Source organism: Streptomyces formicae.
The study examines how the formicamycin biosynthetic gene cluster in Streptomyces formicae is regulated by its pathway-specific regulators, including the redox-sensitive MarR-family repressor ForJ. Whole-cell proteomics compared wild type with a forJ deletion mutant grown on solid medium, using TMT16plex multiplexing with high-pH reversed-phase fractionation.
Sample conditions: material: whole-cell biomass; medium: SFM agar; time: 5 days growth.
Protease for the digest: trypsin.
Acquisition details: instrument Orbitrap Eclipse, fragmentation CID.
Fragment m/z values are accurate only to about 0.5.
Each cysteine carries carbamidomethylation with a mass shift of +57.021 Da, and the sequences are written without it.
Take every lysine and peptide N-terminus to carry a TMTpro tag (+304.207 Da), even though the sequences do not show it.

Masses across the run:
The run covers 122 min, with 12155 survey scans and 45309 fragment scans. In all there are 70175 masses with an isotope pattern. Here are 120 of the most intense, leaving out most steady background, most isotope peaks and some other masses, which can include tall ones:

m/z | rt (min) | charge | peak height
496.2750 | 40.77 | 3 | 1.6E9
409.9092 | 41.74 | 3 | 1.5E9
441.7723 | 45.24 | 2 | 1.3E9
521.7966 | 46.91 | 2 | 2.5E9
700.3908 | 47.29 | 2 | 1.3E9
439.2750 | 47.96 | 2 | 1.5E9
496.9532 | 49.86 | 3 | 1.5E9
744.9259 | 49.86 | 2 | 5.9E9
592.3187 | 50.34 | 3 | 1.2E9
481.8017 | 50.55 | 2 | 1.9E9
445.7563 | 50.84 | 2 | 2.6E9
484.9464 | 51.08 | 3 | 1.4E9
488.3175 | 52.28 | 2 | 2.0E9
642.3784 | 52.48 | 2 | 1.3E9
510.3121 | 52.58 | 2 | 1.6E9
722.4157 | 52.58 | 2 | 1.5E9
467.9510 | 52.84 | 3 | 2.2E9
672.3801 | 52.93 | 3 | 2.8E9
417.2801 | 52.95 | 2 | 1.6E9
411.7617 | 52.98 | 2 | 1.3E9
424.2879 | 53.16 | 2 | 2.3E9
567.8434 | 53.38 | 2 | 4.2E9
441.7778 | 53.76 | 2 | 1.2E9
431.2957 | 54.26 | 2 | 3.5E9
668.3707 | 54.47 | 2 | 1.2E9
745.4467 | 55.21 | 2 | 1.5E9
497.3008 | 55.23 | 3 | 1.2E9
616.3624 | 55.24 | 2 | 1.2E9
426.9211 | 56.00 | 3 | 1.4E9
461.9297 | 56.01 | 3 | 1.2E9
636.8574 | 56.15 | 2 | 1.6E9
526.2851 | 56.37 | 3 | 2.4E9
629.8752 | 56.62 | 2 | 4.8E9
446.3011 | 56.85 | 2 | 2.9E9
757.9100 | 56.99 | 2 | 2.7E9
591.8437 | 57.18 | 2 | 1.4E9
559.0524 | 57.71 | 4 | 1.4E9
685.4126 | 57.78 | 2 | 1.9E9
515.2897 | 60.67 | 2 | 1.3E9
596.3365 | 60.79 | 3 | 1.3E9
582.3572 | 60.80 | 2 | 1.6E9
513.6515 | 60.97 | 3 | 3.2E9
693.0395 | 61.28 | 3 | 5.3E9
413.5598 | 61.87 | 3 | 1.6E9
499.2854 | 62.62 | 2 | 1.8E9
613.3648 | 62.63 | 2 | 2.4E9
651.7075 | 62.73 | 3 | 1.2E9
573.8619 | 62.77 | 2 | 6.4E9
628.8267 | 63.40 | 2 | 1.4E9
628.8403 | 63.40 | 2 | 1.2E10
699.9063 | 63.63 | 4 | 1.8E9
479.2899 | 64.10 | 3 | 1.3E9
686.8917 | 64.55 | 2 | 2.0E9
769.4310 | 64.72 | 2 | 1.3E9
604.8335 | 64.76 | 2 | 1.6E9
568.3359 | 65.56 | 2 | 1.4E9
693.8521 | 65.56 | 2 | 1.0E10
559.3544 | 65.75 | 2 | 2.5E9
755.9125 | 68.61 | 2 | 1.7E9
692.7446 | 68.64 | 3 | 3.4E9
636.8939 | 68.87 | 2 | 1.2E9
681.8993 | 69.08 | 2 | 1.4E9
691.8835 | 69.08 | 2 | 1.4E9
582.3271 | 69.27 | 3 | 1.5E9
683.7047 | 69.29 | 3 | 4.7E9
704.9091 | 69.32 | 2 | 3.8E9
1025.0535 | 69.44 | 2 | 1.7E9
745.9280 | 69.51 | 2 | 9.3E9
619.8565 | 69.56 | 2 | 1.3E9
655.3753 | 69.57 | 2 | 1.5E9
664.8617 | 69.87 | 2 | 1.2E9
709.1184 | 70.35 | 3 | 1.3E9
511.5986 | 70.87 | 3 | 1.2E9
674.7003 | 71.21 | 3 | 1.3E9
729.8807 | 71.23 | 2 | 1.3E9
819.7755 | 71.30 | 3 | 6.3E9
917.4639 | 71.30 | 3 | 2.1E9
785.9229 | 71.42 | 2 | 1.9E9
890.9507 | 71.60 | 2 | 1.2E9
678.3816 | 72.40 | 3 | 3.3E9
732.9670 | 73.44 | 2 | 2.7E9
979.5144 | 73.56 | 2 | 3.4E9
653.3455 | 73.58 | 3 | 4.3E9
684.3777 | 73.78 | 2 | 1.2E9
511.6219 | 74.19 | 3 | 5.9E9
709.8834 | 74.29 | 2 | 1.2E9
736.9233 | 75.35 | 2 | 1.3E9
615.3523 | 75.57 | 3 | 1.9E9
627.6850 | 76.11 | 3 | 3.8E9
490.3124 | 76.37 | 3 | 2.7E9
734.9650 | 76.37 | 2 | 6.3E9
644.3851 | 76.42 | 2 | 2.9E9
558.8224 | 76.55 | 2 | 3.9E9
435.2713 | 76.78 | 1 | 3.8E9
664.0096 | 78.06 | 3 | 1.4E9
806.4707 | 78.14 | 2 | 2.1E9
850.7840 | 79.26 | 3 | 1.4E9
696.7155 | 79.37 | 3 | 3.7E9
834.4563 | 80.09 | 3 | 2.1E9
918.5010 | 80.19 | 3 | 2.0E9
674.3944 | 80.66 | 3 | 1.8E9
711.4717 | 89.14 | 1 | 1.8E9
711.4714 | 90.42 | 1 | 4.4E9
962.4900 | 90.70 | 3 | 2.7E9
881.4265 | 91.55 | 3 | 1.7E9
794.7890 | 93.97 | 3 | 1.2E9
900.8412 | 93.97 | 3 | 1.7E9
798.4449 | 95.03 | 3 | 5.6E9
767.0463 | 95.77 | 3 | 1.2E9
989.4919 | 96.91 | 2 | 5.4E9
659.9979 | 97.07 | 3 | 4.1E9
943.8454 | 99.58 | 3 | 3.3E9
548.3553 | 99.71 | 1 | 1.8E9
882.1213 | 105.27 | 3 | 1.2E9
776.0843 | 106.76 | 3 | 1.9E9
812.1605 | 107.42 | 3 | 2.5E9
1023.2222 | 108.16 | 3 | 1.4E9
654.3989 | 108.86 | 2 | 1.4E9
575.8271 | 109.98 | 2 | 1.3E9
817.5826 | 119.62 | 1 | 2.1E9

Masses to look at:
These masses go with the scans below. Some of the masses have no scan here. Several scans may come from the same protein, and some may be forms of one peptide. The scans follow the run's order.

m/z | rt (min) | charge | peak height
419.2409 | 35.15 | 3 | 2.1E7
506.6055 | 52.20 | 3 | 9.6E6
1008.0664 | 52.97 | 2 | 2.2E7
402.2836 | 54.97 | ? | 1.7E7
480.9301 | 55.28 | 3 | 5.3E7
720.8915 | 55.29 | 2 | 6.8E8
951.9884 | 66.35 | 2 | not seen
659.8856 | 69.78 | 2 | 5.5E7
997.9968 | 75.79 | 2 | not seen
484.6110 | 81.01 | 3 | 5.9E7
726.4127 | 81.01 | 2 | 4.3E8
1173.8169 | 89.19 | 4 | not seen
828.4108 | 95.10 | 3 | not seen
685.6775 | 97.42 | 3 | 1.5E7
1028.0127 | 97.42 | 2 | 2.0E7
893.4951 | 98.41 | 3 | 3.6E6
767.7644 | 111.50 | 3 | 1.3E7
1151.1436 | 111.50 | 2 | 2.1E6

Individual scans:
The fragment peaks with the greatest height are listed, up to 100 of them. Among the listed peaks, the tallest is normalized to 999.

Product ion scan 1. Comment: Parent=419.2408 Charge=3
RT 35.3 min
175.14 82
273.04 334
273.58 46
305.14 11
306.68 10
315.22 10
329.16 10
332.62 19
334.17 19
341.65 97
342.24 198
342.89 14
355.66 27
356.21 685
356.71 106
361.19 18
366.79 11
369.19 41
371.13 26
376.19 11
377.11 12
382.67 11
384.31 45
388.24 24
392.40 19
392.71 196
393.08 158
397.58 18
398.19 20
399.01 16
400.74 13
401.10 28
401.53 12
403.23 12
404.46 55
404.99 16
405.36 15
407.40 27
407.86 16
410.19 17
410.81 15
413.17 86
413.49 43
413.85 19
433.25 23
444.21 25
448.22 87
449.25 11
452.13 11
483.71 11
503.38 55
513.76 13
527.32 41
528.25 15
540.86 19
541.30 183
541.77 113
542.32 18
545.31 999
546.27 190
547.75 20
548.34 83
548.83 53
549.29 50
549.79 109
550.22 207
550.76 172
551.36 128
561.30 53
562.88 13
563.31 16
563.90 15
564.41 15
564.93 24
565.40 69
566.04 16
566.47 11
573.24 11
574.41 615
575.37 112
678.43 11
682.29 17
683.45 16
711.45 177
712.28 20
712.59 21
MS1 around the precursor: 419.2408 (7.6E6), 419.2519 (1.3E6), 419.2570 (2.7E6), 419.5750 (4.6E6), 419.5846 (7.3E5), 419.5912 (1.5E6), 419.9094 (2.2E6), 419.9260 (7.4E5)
Peak annotations:
m/z 175.14: y1
m/z 273.04: y5++
m/z 341.65: y6++
m/z 356.21: b4++
m/z 448.22: y4
m/z 449.25: y4 isotope
m/z 503.38: b2
m/z 527.32: y5-H2O
m/z 528.25: y5-H2O isotope
m/z 541.30: b8++
m/z 545.31: y5
m/z 546.27: y5 isotope
m/z 574.41: b3
m/z 575.37: b3 isotope
m/z 711.45: b4
m/z 712.28: b4 isotope
Putative peptide: VVAHPSADR
Match probability: 99%
From: L-glutamate gamma-semialdehyde dehydrogenase (KY5_5680, A0A291QGL3)

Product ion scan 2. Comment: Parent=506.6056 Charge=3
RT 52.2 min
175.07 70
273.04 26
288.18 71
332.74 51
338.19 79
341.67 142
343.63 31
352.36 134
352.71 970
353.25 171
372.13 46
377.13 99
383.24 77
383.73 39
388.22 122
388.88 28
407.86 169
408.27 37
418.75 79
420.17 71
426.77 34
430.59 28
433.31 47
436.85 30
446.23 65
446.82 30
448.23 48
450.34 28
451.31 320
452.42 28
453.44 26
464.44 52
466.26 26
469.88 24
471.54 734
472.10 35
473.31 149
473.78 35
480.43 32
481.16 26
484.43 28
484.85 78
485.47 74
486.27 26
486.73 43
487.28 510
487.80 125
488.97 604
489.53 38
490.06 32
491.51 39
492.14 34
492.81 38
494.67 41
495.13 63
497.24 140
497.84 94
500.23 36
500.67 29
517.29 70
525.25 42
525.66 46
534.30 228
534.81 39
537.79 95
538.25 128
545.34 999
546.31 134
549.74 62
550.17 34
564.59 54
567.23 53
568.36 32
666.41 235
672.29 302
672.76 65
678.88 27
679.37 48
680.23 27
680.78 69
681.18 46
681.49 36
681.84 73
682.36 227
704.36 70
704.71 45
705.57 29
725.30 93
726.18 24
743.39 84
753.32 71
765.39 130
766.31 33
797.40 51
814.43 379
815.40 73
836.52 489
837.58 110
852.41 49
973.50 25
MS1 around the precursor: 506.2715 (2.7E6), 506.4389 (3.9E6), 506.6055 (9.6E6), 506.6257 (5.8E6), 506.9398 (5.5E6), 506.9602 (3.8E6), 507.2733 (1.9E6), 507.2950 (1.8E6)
Relative to scan 1, the neutral mass is about 262.09 Da heavier. Recurring here: that scan's y1, y4, y5 and y6++. Shifted by that mass, divided by the ion's charge: that scan's b2 to 765.39 (b4 here), b3 to 836.52 (b5 here), b4 to 973.50 (b6 here), b4++ to 487.28 (b6++ here), b8++ to 672.29 (b10++ here).
Peak annotations:
m/z 175.07: y1
m/z 341.67: y6++
m/z 377.13: y7++
m/z 420.17: b1
m/z 426.77: y8++
m/z 448.23: y4
m/z 487.28: b6++
m/z 545.34: y5
m/z 546.31: y5 isotope
m/z 666.41: b3
m/z 672.29: b10++
m/z 682.36: y6
m/z 753.32: y7
m/z 765.39: b4
m/z 766.31: b4 isotope
m/z 836.52: b5
m/z 837.58: b5 isotope
m/z 852.41: y8
m/z 973.50: b6
Putative peptide: DFVVAHPSADR
Match probability: 99%
From: L-glutamate gamma-semialdehyde dehydrogenase (KY5_5680, A0A291QGL3)

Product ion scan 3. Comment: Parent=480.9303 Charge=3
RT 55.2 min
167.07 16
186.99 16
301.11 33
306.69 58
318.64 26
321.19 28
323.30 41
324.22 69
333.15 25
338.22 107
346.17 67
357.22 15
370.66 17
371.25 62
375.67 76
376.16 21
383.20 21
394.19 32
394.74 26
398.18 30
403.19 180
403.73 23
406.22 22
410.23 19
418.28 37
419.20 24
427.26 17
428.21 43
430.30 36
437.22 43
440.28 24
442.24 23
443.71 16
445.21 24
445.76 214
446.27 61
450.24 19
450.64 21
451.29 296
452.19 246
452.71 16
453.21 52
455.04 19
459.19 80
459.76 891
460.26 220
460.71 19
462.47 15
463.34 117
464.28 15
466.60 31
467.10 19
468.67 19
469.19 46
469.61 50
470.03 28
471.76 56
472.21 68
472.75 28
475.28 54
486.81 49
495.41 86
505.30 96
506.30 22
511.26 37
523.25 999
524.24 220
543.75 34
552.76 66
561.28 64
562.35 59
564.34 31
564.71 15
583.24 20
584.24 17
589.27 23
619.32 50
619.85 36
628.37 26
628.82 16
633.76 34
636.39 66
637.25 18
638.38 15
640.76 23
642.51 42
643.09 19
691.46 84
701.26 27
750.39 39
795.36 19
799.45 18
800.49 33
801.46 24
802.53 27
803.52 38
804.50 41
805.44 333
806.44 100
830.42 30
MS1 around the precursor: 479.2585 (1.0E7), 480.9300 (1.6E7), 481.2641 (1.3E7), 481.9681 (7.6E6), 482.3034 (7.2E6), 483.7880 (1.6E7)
Peak annotations:
m/z 338.22: y2
m/z 403.19: b5++
m/z 406.22: b1
m/z 452.19: y3
m/z 459.76: b6++
m/z 495.41: b7++
m/z 505.30: b2
m/z 523.25: y4
m/z 524.24: y4 isotope
m/z 636.39: y5
m/z 637.25: y5 isotope
m/z 691.46: b4
m/z 750.39: y6
m/z 805.44: b5
m/z 806.44: b5 isotope
Putative peptide: TVGENIANYR
Match probability: 99%
From: L-glutamate gamma-semialdehyde dehydrogenase (KY5_5680, A0A291QGL3)

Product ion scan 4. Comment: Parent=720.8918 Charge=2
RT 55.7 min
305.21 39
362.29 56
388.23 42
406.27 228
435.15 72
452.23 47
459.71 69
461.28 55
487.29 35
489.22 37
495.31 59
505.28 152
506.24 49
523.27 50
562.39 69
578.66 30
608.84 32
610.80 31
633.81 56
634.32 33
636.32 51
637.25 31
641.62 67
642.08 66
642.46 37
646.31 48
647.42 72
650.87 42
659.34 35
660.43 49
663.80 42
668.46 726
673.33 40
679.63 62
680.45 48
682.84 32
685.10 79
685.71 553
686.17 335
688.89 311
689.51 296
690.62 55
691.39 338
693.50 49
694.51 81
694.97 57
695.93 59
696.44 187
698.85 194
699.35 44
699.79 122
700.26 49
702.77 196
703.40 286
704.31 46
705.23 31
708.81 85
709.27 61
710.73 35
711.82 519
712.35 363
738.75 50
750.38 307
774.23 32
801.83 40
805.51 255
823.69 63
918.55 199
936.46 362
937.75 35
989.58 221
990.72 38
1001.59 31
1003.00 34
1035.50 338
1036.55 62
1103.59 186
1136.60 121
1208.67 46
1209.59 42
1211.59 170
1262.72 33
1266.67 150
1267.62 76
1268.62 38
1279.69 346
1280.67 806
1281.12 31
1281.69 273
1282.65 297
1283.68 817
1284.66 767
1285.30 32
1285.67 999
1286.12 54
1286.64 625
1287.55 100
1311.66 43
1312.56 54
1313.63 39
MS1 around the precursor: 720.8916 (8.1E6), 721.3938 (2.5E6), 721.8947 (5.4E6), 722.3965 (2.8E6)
The same neutral mass as scan 3, at another charge and at about the same time. Recurring here: scan 3's b1, b4, b5, y3, y4, y5 and y6.
Peak annotations:
m/z 406.27: b1
m/z 452.23: y3
m/z 487.29: b2-H2O
m/z 505.28: b2 or y4-H2O
m/z 523.27: y4
m/z 562.39: b3
m/z 636.32: y5
m/z 673.33: b4-H2O
m/z 691.39: b4
m/z 711.82: prec-H2O++
m/z 750.38: y6
m/z 805.51: b5
m/z 918.55: b6
m/z 936.46: y8
m/z 989.58: b7
m/z 990.72: b7 isotope
m/z 1035.50: y9
m/z 1036.55: y9 isotope
m/z 1103.59: b8
m/z 1266.67: b9
m/z 1267.62: b9 isotope
Putative peptide: TVGENIANYR
Match probability: 99%
From: L-glutamate gamma-semialdehyde dehydrogenase (KY5_5680, A0A291QGL3)

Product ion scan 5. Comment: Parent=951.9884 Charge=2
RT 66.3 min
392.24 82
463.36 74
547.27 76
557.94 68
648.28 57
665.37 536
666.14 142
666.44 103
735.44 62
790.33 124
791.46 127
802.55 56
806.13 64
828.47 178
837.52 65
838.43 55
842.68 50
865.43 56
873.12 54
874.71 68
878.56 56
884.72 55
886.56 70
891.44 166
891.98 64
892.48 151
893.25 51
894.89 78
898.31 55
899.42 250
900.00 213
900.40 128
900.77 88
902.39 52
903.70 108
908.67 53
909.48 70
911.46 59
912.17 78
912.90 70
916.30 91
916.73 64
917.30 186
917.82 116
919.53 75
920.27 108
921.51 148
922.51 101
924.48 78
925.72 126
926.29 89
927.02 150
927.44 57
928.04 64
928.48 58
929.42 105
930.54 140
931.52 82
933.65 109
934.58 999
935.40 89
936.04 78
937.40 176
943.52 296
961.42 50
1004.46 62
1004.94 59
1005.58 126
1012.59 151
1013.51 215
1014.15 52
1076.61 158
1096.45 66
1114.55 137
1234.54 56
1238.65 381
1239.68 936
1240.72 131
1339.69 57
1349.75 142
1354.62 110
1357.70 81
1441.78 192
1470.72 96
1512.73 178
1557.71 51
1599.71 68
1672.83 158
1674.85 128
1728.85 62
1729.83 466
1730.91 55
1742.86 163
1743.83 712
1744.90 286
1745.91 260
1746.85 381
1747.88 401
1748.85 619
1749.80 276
Peak annotations:
m/z 392.24: b1
m/z 463.36: b2
m/z 547.27: y5
m/z 648.28: b4-NH3
m/z 665.37: b4
m/z 790.33: y8
m/z 828.47: b5
m/z 891.44: y9
m/z 899.42: b6
m/z 1004.46: y10
m/z 1012.59: b7
m/z 1238.65: y12
m/z 1239.68: b10-H2O
m/z 1240.72: b10-H2O isotope
m/z 1339.69: b11-NH3
m/z 1441.78: a12
m/z 1728.85: b15
Putative peptide: SASDYALTGSVISGDR
Match probability: 99%
From: L-glutamate gamma-semialdehyde dehydrogenase (KY5_5680, A0A291QGL3)

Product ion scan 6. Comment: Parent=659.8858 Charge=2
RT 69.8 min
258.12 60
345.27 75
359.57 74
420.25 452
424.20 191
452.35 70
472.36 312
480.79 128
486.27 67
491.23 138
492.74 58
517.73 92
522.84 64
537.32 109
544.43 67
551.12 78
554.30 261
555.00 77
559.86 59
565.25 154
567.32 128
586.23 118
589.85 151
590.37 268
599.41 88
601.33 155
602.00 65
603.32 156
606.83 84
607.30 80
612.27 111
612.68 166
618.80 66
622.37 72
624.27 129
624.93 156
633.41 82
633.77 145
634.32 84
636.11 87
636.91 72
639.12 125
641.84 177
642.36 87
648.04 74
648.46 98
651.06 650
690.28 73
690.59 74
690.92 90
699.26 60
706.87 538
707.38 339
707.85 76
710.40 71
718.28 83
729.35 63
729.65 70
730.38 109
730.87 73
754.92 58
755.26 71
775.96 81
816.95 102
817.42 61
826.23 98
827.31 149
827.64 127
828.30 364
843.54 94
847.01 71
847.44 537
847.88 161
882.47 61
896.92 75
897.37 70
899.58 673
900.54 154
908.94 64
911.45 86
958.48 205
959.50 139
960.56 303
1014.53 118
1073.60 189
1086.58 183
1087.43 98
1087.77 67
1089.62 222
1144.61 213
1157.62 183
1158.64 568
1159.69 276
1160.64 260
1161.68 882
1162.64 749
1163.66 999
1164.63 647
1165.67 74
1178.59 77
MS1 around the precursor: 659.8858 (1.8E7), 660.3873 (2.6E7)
Peak annotations:
m/z 420.25: b1
m/z 472.36: y4
m/z 491.23: b2
m/z 590.37: b3
m/z 601.33: y5
m/z 651.06: prec-H2O++
m/z 718.28: b4
m/z 729.35: y6
m/z 828.30: y7
m/z 847.44: b5
m/z 882.47: y8-NH3
m/z 899.58: y8
m/z 900.54: y8 isotope
m/z 960.56: b6
m/z 1073.60: b7
m/z 1144.61: b8
Putative peptide: DAVQELIAR
Match probability: 99%
From: Regulatory protein, MerR (KY5_5609, A0A291QGI4)

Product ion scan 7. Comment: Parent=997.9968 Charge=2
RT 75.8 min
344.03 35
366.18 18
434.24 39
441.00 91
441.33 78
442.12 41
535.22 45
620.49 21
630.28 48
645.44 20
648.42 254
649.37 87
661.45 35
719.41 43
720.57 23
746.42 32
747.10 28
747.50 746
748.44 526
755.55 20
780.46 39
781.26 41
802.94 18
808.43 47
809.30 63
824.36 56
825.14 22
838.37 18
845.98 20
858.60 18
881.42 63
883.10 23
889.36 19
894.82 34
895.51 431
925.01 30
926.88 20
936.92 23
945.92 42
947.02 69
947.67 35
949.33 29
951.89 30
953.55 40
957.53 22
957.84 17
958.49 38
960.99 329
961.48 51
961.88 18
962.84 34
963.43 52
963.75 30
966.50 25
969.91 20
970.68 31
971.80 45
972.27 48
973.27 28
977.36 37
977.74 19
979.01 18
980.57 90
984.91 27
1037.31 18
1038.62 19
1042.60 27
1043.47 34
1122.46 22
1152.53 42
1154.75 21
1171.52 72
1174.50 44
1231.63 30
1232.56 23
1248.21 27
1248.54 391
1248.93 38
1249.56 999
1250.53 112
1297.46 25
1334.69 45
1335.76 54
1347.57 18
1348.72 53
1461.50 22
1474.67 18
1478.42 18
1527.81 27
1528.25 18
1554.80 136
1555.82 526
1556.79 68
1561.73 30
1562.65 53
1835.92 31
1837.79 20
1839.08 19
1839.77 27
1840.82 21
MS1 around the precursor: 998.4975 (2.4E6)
Peak annotations:
m/z 344.03: y3
m/z 434.24: b1
m/z 441.33: y4
m/z 535.22: b2
m/z 620.49: a3
m/z 648.42: b3
m/z 649.37: b3 isotope
m/z 719.41: a4
m/z 747.50: b4
m/z 824.36: y7
m/z 1042.60: b7
m/z 1171.52: b8
m/z 1248.54: y11
m/z 1334.69: b9
m/z 1554.80: b11
m/z 1561.73: y14
Putative peptide: ETLVPPTEYGYPHMG
Match probability: 99%
From: L-glutamate gamma-semialdehyde dehydrogenase (KY5_5680, A0A291QGL3)

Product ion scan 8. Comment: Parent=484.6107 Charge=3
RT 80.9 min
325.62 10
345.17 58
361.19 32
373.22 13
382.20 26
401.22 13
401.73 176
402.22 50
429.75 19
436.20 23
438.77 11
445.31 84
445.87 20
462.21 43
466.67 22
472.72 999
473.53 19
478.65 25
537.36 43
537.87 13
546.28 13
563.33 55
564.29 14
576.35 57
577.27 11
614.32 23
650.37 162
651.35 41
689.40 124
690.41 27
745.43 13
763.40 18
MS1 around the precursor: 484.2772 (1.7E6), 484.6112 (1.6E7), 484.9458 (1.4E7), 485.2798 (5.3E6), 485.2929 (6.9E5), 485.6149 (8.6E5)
Peak annotations:
m/z 361.19: y2
m/z 382.20: y6++
m/z 401.73: b5++
m/z 445.31: b6++
m/z 462.21: y3
m/z 537.36: b8-H2O++
m/z 563.33: y4
m/z 564.29: y4 isotope
m/z 576.35: b3
m/z 577.27: b3 isotope
m/z 650.37: y5
m/z 651.35: y5 isotope
m/z 689.40: b4
m/z 690.41: b4 isotope
m/z 763.40: y6
Putative peptide: AAELLSTTWR
Match probability: 99%
From: L-glutamate gamma-semialdehyde dehydrogenase (KY5_5680, A0A291QGL3)

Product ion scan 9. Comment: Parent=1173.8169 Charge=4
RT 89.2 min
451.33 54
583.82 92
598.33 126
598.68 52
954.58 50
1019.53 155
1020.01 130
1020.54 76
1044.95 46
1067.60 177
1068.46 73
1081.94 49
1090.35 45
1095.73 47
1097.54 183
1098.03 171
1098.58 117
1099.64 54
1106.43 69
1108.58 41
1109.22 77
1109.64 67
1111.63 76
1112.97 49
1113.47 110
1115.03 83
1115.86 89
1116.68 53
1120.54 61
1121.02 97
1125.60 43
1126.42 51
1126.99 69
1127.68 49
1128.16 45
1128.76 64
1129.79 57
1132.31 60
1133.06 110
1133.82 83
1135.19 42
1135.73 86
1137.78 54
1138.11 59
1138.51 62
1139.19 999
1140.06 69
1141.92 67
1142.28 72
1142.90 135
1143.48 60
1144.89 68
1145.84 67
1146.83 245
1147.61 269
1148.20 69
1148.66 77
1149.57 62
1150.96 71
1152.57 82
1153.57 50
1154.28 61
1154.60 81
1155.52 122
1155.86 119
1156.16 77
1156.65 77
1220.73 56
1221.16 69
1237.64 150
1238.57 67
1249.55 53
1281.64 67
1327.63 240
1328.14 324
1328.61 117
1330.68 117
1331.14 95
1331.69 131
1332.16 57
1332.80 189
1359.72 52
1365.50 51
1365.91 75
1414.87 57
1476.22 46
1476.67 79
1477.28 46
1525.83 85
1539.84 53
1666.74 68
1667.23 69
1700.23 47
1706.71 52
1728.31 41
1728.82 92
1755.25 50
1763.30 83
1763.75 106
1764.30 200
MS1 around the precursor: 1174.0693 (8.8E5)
Peak annotations:
m/z 451.33: y1
m/z 583.82: y7++ or b8++
m/z 598.33: y2
m/z 954.58: b6
m/z 1019.53: y15++
m/z 1044.95: b18++
m/z 1067.60: b7
m/z 1068.46: b7 isotope
m/z 1097.54: y16++
m/z 1152.57: y28+++
m/z 1237.64: b9
m/z 1238.57: b9 isotope
m/z 1249.55: b21++
m/z 1281.64: y8
m/z 1327.63: b22++
m/z 1330.68: y20++
m/z 1476.22: b25++
m/z 1525.83: b26++
m/z 1763.30: b30++ or y29++
Putative peptide: ADDSCTIVAGGTYDDSVGYFVRPTVVECADPENEVFK picked at isotope +1
Match probability: 90%
From: L-glutamate gamma-semialdehyde dehydrogenase (KY5_5680, A0A291QGL3)

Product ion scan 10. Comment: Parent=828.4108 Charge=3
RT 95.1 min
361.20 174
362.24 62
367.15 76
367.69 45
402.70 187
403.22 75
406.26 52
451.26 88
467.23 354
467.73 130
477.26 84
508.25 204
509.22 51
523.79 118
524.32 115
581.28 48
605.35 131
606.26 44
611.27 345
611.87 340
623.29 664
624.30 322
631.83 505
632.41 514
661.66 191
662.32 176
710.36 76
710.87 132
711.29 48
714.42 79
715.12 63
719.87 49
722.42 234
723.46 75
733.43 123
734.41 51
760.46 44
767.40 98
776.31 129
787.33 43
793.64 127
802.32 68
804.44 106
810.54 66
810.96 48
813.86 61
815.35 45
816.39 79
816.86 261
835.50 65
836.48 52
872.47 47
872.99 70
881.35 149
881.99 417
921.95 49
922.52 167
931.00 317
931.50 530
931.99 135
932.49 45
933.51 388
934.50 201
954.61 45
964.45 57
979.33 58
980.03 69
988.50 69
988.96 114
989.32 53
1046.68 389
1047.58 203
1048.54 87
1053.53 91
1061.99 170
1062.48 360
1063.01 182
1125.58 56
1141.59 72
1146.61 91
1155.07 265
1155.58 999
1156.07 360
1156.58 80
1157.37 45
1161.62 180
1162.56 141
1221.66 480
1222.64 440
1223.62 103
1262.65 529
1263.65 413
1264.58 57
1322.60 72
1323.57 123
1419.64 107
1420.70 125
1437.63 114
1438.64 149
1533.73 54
Peak annotations:
m/z 361.20: y2
m/z 362.24: y2 isotope
m/z 402.70: b5++
m/z 406.26: b1
m/z 467.23: b6++
m/z 477.26: b2
m/z 508.25: y3
m/z 509.22: y3 isotope
m/z 523.79: b7++
m/z 605.35: b3
m/z 611.27: y9++
m/z 623.29: y4
m/z 624.30: y4 isotope
m/z 631.83: b9++
m/z 661.66: y10++
m/z 710.36: y11-H2O++
m/z 722.42: y5
m/z 723.46: y5 isotope
m/z 733.43: b4
m/z 734.41: b4 isotope
m/z 760.46: b11++
m/z 776.31: y12++
m/z 804.44: b5
m/z 835.50: y6
m/z 872.47: b13-H2O++
m/z 881.35: b13++
m/z 921.95: b14-H2O++
m/z 931.00: b14++
m/z 933.51: b6
m/z 934.50: b6 isotope
m/z 964.45: y7
m/z 988.96: b15++
m/z 1046.68: b7
m/z 1047.58: b7 isotope
m/z 1062.48: b16++
m/z 1155.07: b17++
m/z 1161.62: b8
m/z 1162.56: b8 isotope
m/z 1221.66: y9
m/z 1222.64: y9 isotope
m/z 1262.65: b9
m/z 1263.65: b9 isotope
m/z 1322.60: y10
m/z 1419.64: y11-H2O
m/z 1437.63: y11
m/z 1533.73: y12-NH3
Putative peptide: TAQQAEIDTPCELVDFWR
Match probability: 99%
From: L-glutamate gamma-semialdehyde dehydrogenase (KY5_5680, A0A291QGL3)

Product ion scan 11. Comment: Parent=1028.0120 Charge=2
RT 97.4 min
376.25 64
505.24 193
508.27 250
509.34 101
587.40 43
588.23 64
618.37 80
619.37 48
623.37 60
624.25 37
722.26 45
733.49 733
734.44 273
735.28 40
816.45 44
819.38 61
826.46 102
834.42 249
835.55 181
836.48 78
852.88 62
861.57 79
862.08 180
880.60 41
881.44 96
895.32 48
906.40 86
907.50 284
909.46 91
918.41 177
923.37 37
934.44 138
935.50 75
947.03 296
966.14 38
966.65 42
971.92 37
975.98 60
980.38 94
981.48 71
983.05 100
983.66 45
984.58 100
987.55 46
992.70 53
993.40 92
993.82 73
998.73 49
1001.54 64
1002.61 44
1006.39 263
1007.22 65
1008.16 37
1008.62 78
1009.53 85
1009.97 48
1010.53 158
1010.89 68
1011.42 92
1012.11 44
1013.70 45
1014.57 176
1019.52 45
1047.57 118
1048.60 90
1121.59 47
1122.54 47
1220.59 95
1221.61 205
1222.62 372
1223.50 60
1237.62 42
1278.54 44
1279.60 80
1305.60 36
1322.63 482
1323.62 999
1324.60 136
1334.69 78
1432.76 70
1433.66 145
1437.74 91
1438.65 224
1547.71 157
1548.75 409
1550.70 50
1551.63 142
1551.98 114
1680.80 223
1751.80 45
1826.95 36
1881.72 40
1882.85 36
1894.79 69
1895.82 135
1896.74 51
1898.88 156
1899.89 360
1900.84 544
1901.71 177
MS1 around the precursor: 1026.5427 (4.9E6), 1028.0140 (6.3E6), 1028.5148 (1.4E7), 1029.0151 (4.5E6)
Compared with scan 10, the neutral mass is about 428.20 Da lighter. The peaks in common include that scan's y3, y4, y5, y9, y10 and y11. Shifted by that mass: scan 10's b5 to 376.25 (b1 here), b6 to 505.24 (b2 here), b7 to 618.37 (b3 here), b8 to 733.49 (b4 here), b9 to 834.42 (b5 here).
Peak annotations:
m/z 376.25: b1
m/z 505.24: b2
m/z 508.27: y3
m/z 509.34: y3 isotope
m/z 618.37: b3
m/z 623.37: y4
m/z 722.26: y5
m/z 733.49: b4
m/z 734.44: b4 isotope
m/z 816.45: b5-H2O
m/z 834.42: b5
m/z 1220.59: b8
m/z 1221.61: y9
m/z 1322.63: y10
m/z 1432.76: b10
m/z 1437.74: y11
m/z 1547.71: b11
m/z 1550.70: y12
Putative peptide: AEIDTPCELVDFWR
Match probability: 99%
From: L-glutamate gamma-semialdehyde dehydrogenase (KY5_5680, A0A291QGL3)

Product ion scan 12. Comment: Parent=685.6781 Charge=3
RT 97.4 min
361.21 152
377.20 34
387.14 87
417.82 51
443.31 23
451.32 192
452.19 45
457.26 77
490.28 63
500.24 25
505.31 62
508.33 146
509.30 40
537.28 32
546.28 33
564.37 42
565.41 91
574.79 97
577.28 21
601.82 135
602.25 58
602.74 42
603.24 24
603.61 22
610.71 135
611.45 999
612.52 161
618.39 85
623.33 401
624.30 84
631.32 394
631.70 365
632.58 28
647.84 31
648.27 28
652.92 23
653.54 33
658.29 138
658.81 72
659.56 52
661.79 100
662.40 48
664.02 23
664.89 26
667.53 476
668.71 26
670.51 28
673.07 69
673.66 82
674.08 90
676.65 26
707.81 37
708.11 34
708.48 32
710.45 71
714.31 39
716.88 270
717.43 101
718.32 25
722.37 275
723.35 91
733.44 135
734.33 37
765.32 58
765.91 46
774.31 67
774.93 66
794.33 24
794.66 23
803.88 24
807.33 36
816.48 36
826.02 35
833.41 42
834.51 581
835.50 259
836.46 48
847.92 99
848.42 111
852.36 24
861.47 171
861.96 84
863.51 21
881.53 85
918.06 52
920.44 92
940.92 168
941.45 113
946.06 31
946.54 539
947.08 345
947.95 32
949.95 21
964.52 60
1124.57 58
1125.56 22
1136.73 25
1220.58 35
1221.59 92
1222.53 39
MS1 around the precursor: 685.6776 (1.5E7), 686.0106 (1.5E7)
Same neutral mass as scan 11, in a different charge state and at about the same time. The peaks in common include that scan's b3, b4, b5, b8, y3, y4, y5 and y9.
Peak annotations:
m/z 361.21: y2
m/z 490.28: y3-H2O
m/z 505.31: b2
m/z 508.33: y3
m/z 509.30: y3 isotope
m/z 601.82: b8-H2O++
m/z 611.45: y9++
m/z 618.39: b3
m/z 623.33: y4
m/z 624.30: y4 isotope
m/z 661.79: y10++
m/z 667.53: b9++
m/z 716.88: b10++
m/z 722.37: y5
m/z 723.35: y5 isotope
m/z 733.44: b4
m/z 734.33: b4 isotope
m/z 816.48: b5-H2O
m/z 834.51: b5
m/z 835.50: y6
m/z 836.46: y6 isotope
m/z 847.92: b12++
m/z 940.92: b13++
m/z 964.52: y7
m/z 1124.57: y8
m/z 1125.56: y8 isotope
m/z 1220.58: b8
m/z 1221.59: y9
m/z 1222.53: y9 isotope
Putative peptide: AEIDTPCELVDFWR
Match probability: 99%
From: L-glutamate gamma-semialdehyde dehydrogenase (KY5_5680, A0A291QGL3)

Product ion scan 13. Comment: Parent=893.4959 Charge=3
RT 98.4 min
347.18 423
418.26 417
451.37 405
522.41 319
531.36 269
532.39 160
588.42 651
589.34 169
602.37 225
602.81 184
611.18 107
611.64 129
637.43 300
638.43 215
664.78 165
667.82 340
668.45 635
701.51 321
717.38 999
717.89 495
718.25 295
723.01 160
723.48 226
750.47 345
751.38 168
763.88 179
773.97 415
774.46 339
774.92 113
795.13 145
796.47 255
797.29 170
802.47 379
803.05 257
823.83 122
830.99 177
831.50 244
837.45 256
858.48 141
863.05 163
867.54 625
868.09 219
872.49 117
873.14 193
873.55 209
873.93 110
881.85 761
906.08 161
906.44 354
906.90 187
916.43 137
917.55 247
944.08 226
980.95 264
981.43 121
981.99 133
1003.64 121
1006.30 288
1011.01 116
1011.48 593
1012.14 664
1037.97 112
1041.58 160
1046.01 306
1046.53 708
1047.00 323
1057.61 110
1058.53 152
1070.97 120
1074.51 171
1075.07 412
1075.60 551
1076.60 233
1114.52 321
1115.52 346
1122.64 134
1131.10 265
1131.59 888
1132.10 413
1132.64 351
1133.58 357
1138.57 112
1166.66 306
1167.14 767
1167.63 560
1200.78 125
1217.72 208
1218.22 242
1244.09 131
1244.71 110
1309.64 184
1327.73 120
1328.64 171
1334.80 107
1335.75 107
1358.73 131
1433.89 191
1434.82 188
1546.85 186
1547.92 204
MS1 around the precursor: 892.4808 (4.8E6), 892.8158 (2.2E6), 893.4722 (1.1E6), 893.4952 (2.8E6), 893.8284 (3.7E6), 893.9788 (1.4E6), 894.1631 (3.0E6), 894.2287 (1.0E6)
Peak annotations:
m/z 347.18: y3
m/z 418.26: y4
m/z 531.36: y5
m/z 588.42: y6
m/z 589.34: y6 isotope
m/z 701.51: y7
m/z 773.97: b12++
m/z 796.47: b5
m/z 797.29: b5 isotope
m/z 802.47: b13++
m/z 830.99: b14++
m/z 872.49: b15-H2O++
m/z 881.85: b15++
m/z 917.55: y9
m/z 1046.53: b18++
m/z 1057.61: y11-H2O
m/z 1058.53: y11-NH3
m/z 1075.07: b19++
m/z 1075.60: y11
m/z 1076.60: y11 isotope
m/z 1131.59: b20++
m/z 1167.14: b21++
m/z 1327.73: y14-NH3
m/z 1334.80: b10
m/z 1335.75: b10 isotope
m/z 1433.89: b11
m/z 1434.82: b11 isotope
m/z 1546.85: b12
m/z 1547.92: b12 isotope
Putative peptide: DAFGTPQSLLVLGGTSEIGLATAR
Match probability: 99%
From: Sorbitol-6-phosphate 2-dehydrogenase (KY5_4943c, A0A291QE23)

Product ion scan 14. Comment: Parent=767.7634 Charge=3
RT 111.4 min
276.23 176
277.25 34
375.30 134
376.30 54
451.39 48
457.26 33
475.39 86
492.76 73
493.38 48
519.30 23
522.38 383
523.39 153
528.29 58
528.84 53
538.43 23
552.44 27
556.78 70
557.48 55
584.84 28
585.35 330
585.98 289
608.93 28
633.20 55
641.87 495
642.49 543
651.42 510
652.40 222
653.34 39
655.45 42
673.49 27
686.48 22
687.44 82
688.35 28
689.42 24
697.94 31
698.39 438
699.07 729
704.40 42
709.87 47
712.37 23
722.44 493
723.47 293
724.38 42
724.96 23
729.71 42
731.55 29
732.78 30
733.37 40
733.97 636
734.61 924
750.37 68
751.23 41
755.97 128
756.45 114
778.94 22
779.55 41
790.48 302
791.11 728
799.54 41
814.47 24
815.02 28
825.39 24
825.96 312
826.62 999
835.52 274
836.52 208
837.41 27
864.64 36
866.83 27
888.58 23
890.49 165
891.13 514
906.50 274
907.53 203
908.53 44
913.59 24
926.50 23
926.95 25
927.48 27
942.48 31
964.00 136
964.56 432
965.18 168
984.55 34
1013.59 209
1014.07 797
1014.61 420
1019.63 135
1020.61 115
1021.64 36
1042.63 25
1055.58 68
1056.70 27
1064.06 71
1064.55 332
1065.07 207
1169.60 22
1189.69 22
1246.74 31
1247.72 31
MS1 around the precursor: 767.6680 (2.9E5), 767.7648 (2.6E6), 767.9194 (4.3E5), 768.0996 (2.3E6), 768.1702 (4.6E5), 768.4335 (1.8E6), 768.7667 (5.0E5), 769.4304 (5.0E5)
Peak annotations:
m/z 276.23: y2
m/z 375.30: y3
m/z 475.39: b2
m/z 522.38: y4
m/z 523.39: y4 isotope
m/z 585.35: b10++
m/z 641.87: b11++
m/z 651.42: y5
m/z 652.40: y5 isotope
m/z 687.44: b4
m/z 688.35: b4 isotope
m/z 698.39: b12++
m/z 704.40: y6-H2O
m/z 722.44: y6
m/z 723.47: y6 isotope
m/z 733.97: b13++
m/z 756.45: a5
m/z 790.48: b14++
m/z 825.96: b15++
m/z 835.52: y7
m/z 888.58: y8-H2O
m/z 890.49: b16++
m/z 906.50: y8
m/z 907.53: y8 isotope
m/z 913.59: b6
m/z 964.00: b17++ or y19++
m/z 984.55: b7
m/z 1013.59: b18++
m/z 1019.63: y9
m/z 1055.58: b8
m/z 1056.70: b8 isotope
m/z 1064.55: b19++
m/z 1169.60: b10
m/z 1189.69: y11
m/z 1246.74: y12
Putative peptide: AVPDPEAAGGLLALAEFVTR
Match probability: 99%
From: Octaprenyl-diphosphate synthase (KY5_5380, A0A291QFR2)

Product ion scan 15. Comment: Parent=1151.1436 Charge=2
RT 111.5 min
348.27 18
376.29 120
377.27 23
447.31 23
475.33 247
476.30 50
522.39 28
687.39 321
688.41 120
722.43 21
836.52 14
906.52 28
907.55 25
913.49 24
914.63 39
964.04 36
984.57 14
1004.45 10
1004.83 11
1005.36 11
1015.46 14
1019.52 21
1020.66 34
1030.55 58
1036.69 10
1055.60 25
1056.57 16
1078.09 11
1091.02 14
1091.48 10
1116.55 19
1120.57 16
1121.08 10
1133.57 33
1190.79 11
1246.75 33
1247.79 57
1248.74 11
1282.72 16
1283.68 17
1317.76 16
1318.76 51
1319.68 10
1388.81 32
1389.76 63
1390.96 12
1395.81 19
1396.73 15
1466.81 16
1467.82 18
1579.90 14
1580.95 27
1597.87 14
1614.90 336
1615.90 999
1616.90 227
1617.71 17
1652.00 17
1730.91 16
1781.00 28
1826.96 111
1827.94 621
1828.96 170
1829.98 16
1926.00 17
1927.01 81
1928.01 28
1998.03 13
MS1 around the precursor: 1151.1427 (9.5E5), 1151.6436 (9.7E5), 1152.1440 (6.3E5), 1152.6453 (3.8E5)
The same neutral mass as scan 14, in a different charge state and at about the same time. The peaks in common include scan 14's b6, b7, b8, y4, y6, y8, y9 and y12.
Peak annotations:
m/z 376.29: b1
m/z 377.27: b1 isotope
m/z 447.31: a2
m/z 475.33: b2
m/z 476.30: b2 isotope
m/z 522.39: y4
m/z 687.39: b4
m/z 688.41: b4 isotope
m/z 722.43: y6
m/z 906.52: y8
m/z 913.49: b6
m/z 984.57: b7
m/z 1019.52: y9
m/z 1055.60: b8
m/z 1056.57: b8 isotope
m/z 1246.75: y12
m/z 1282.72: b11
m/z 1388.81: y14
m/z 1395.81: b12
m/z 1396.73: b12 isotope
m/z 1466.81: b13
m/z 1467.82: b13 isotope
m/z 1579.90: b14
m/z 1614.90: y16
m/z 1826.96: y18
m/z 1927.01: b17
m/z 1928.01: b17 isotope
Putative peptide: AVPDPEAAGGLLALAEFVTR
Match probability: 99%
From: Octaprenyl-diphosphate synthase (KY5_5380, A0A291QFR2)

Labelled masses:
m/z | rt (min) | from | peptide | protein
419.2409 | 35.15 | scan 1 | VVAHPSADR | L-glutamate gamma-semialdehyde dehydrogenase (A0A291QGL3)
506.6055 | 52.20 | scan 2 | DFVVAHPSADR | L-glutamate gamma-semialdehyde dehydrogenase (A0A291QGL3)
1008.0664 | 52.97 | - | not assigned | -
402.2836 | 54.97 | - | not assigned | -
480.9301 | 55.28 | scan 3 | TVGENIANYR | L-glutamate gamma-semialdehyde dehydrogenase (A0A291QGL3)
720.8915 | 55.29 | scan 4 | TVGENIANYR | L-glutamate gamma-semialdehyde dehydrogenase (A0A291QGL3)
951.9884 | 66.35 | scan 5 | SASDYALTGSVISGDR | L-glutamate gamma-semialdehyde dehydrogenase (A0A291QGL3)
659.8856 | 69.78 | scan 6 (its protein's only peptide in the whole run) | DAVQELIAR | Regulatory protein, MerR (A0A291QGI4) (rests on one peptide)
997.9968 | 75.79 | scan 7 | ETLVPPTEYGYPHMG | L-glutamate gamma-semialdehyde dehydrogenase (A0A291QGL3)
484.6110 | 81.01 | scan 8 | AAELLSTTWR | L-glutamate gamma-semialdehyde dehydrogenase (A0A291QGL3)
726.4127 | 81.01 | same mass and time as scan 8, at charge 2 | AAELLSTTWR | L-glutamate gamma-semialdehyde dehydrogenase (A0A291QGL3)
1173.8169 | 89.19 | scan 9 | ADDSCTIVAGGTYDDSVGYFVRPTVVECADPENEVFK picked at isotope +1 | L-glutamate gamma-semialdehyde dehydrogenase (A0A291QGL3)
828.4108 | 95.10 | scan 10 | TAQQAEIDTPCELVDFWR | L-glutamate gamma-semialdehyde dehydrogenase (A0A291QGL3)
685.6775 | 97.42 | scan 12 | AEIDTPCELVDFWR | L-glutamate gamma-semialdehyde dehydrogenase (A0A291QGL3)
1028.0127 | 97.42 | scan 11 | AEIDTPCELVDFWR | L-glutamate gamma-semialdehyde dehydrogenase (A0A291QGL3)
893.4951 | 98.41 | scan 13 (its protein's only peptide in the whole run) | DAFGTPQSLLVLGGTSEIGLATAR | Sorbitol-6-phosphate 2-dehydrogenase (A0A291QE23) (rests on one peptide)
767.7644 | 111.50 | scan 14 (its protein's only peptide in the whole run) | AVPDPEAAGGLLALAEFVTR | Octaprenyl-diphosphate synthase (A0A291QFR2) (rests on one peptide)
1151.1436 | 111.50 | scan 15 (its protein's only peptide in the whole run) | AVPDPEAAGGLLALAEFVTR | Octaprenyl-diphosphate synthase (A0A291QFR2) (rests on one peptide)

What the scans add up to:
- Scans 1, 2, 3, 4, 5, 7, 8, 9, 10, 11 and 12: 9 peptides of L-glutamate gamma-semialdehyde dehydrogenase (KY5_5680, A0A291QGL3). These scans cover residues 110-119, 133-150, 277-286, 299-309, 389-425, 452-467 and 529-543 of its 543 residues.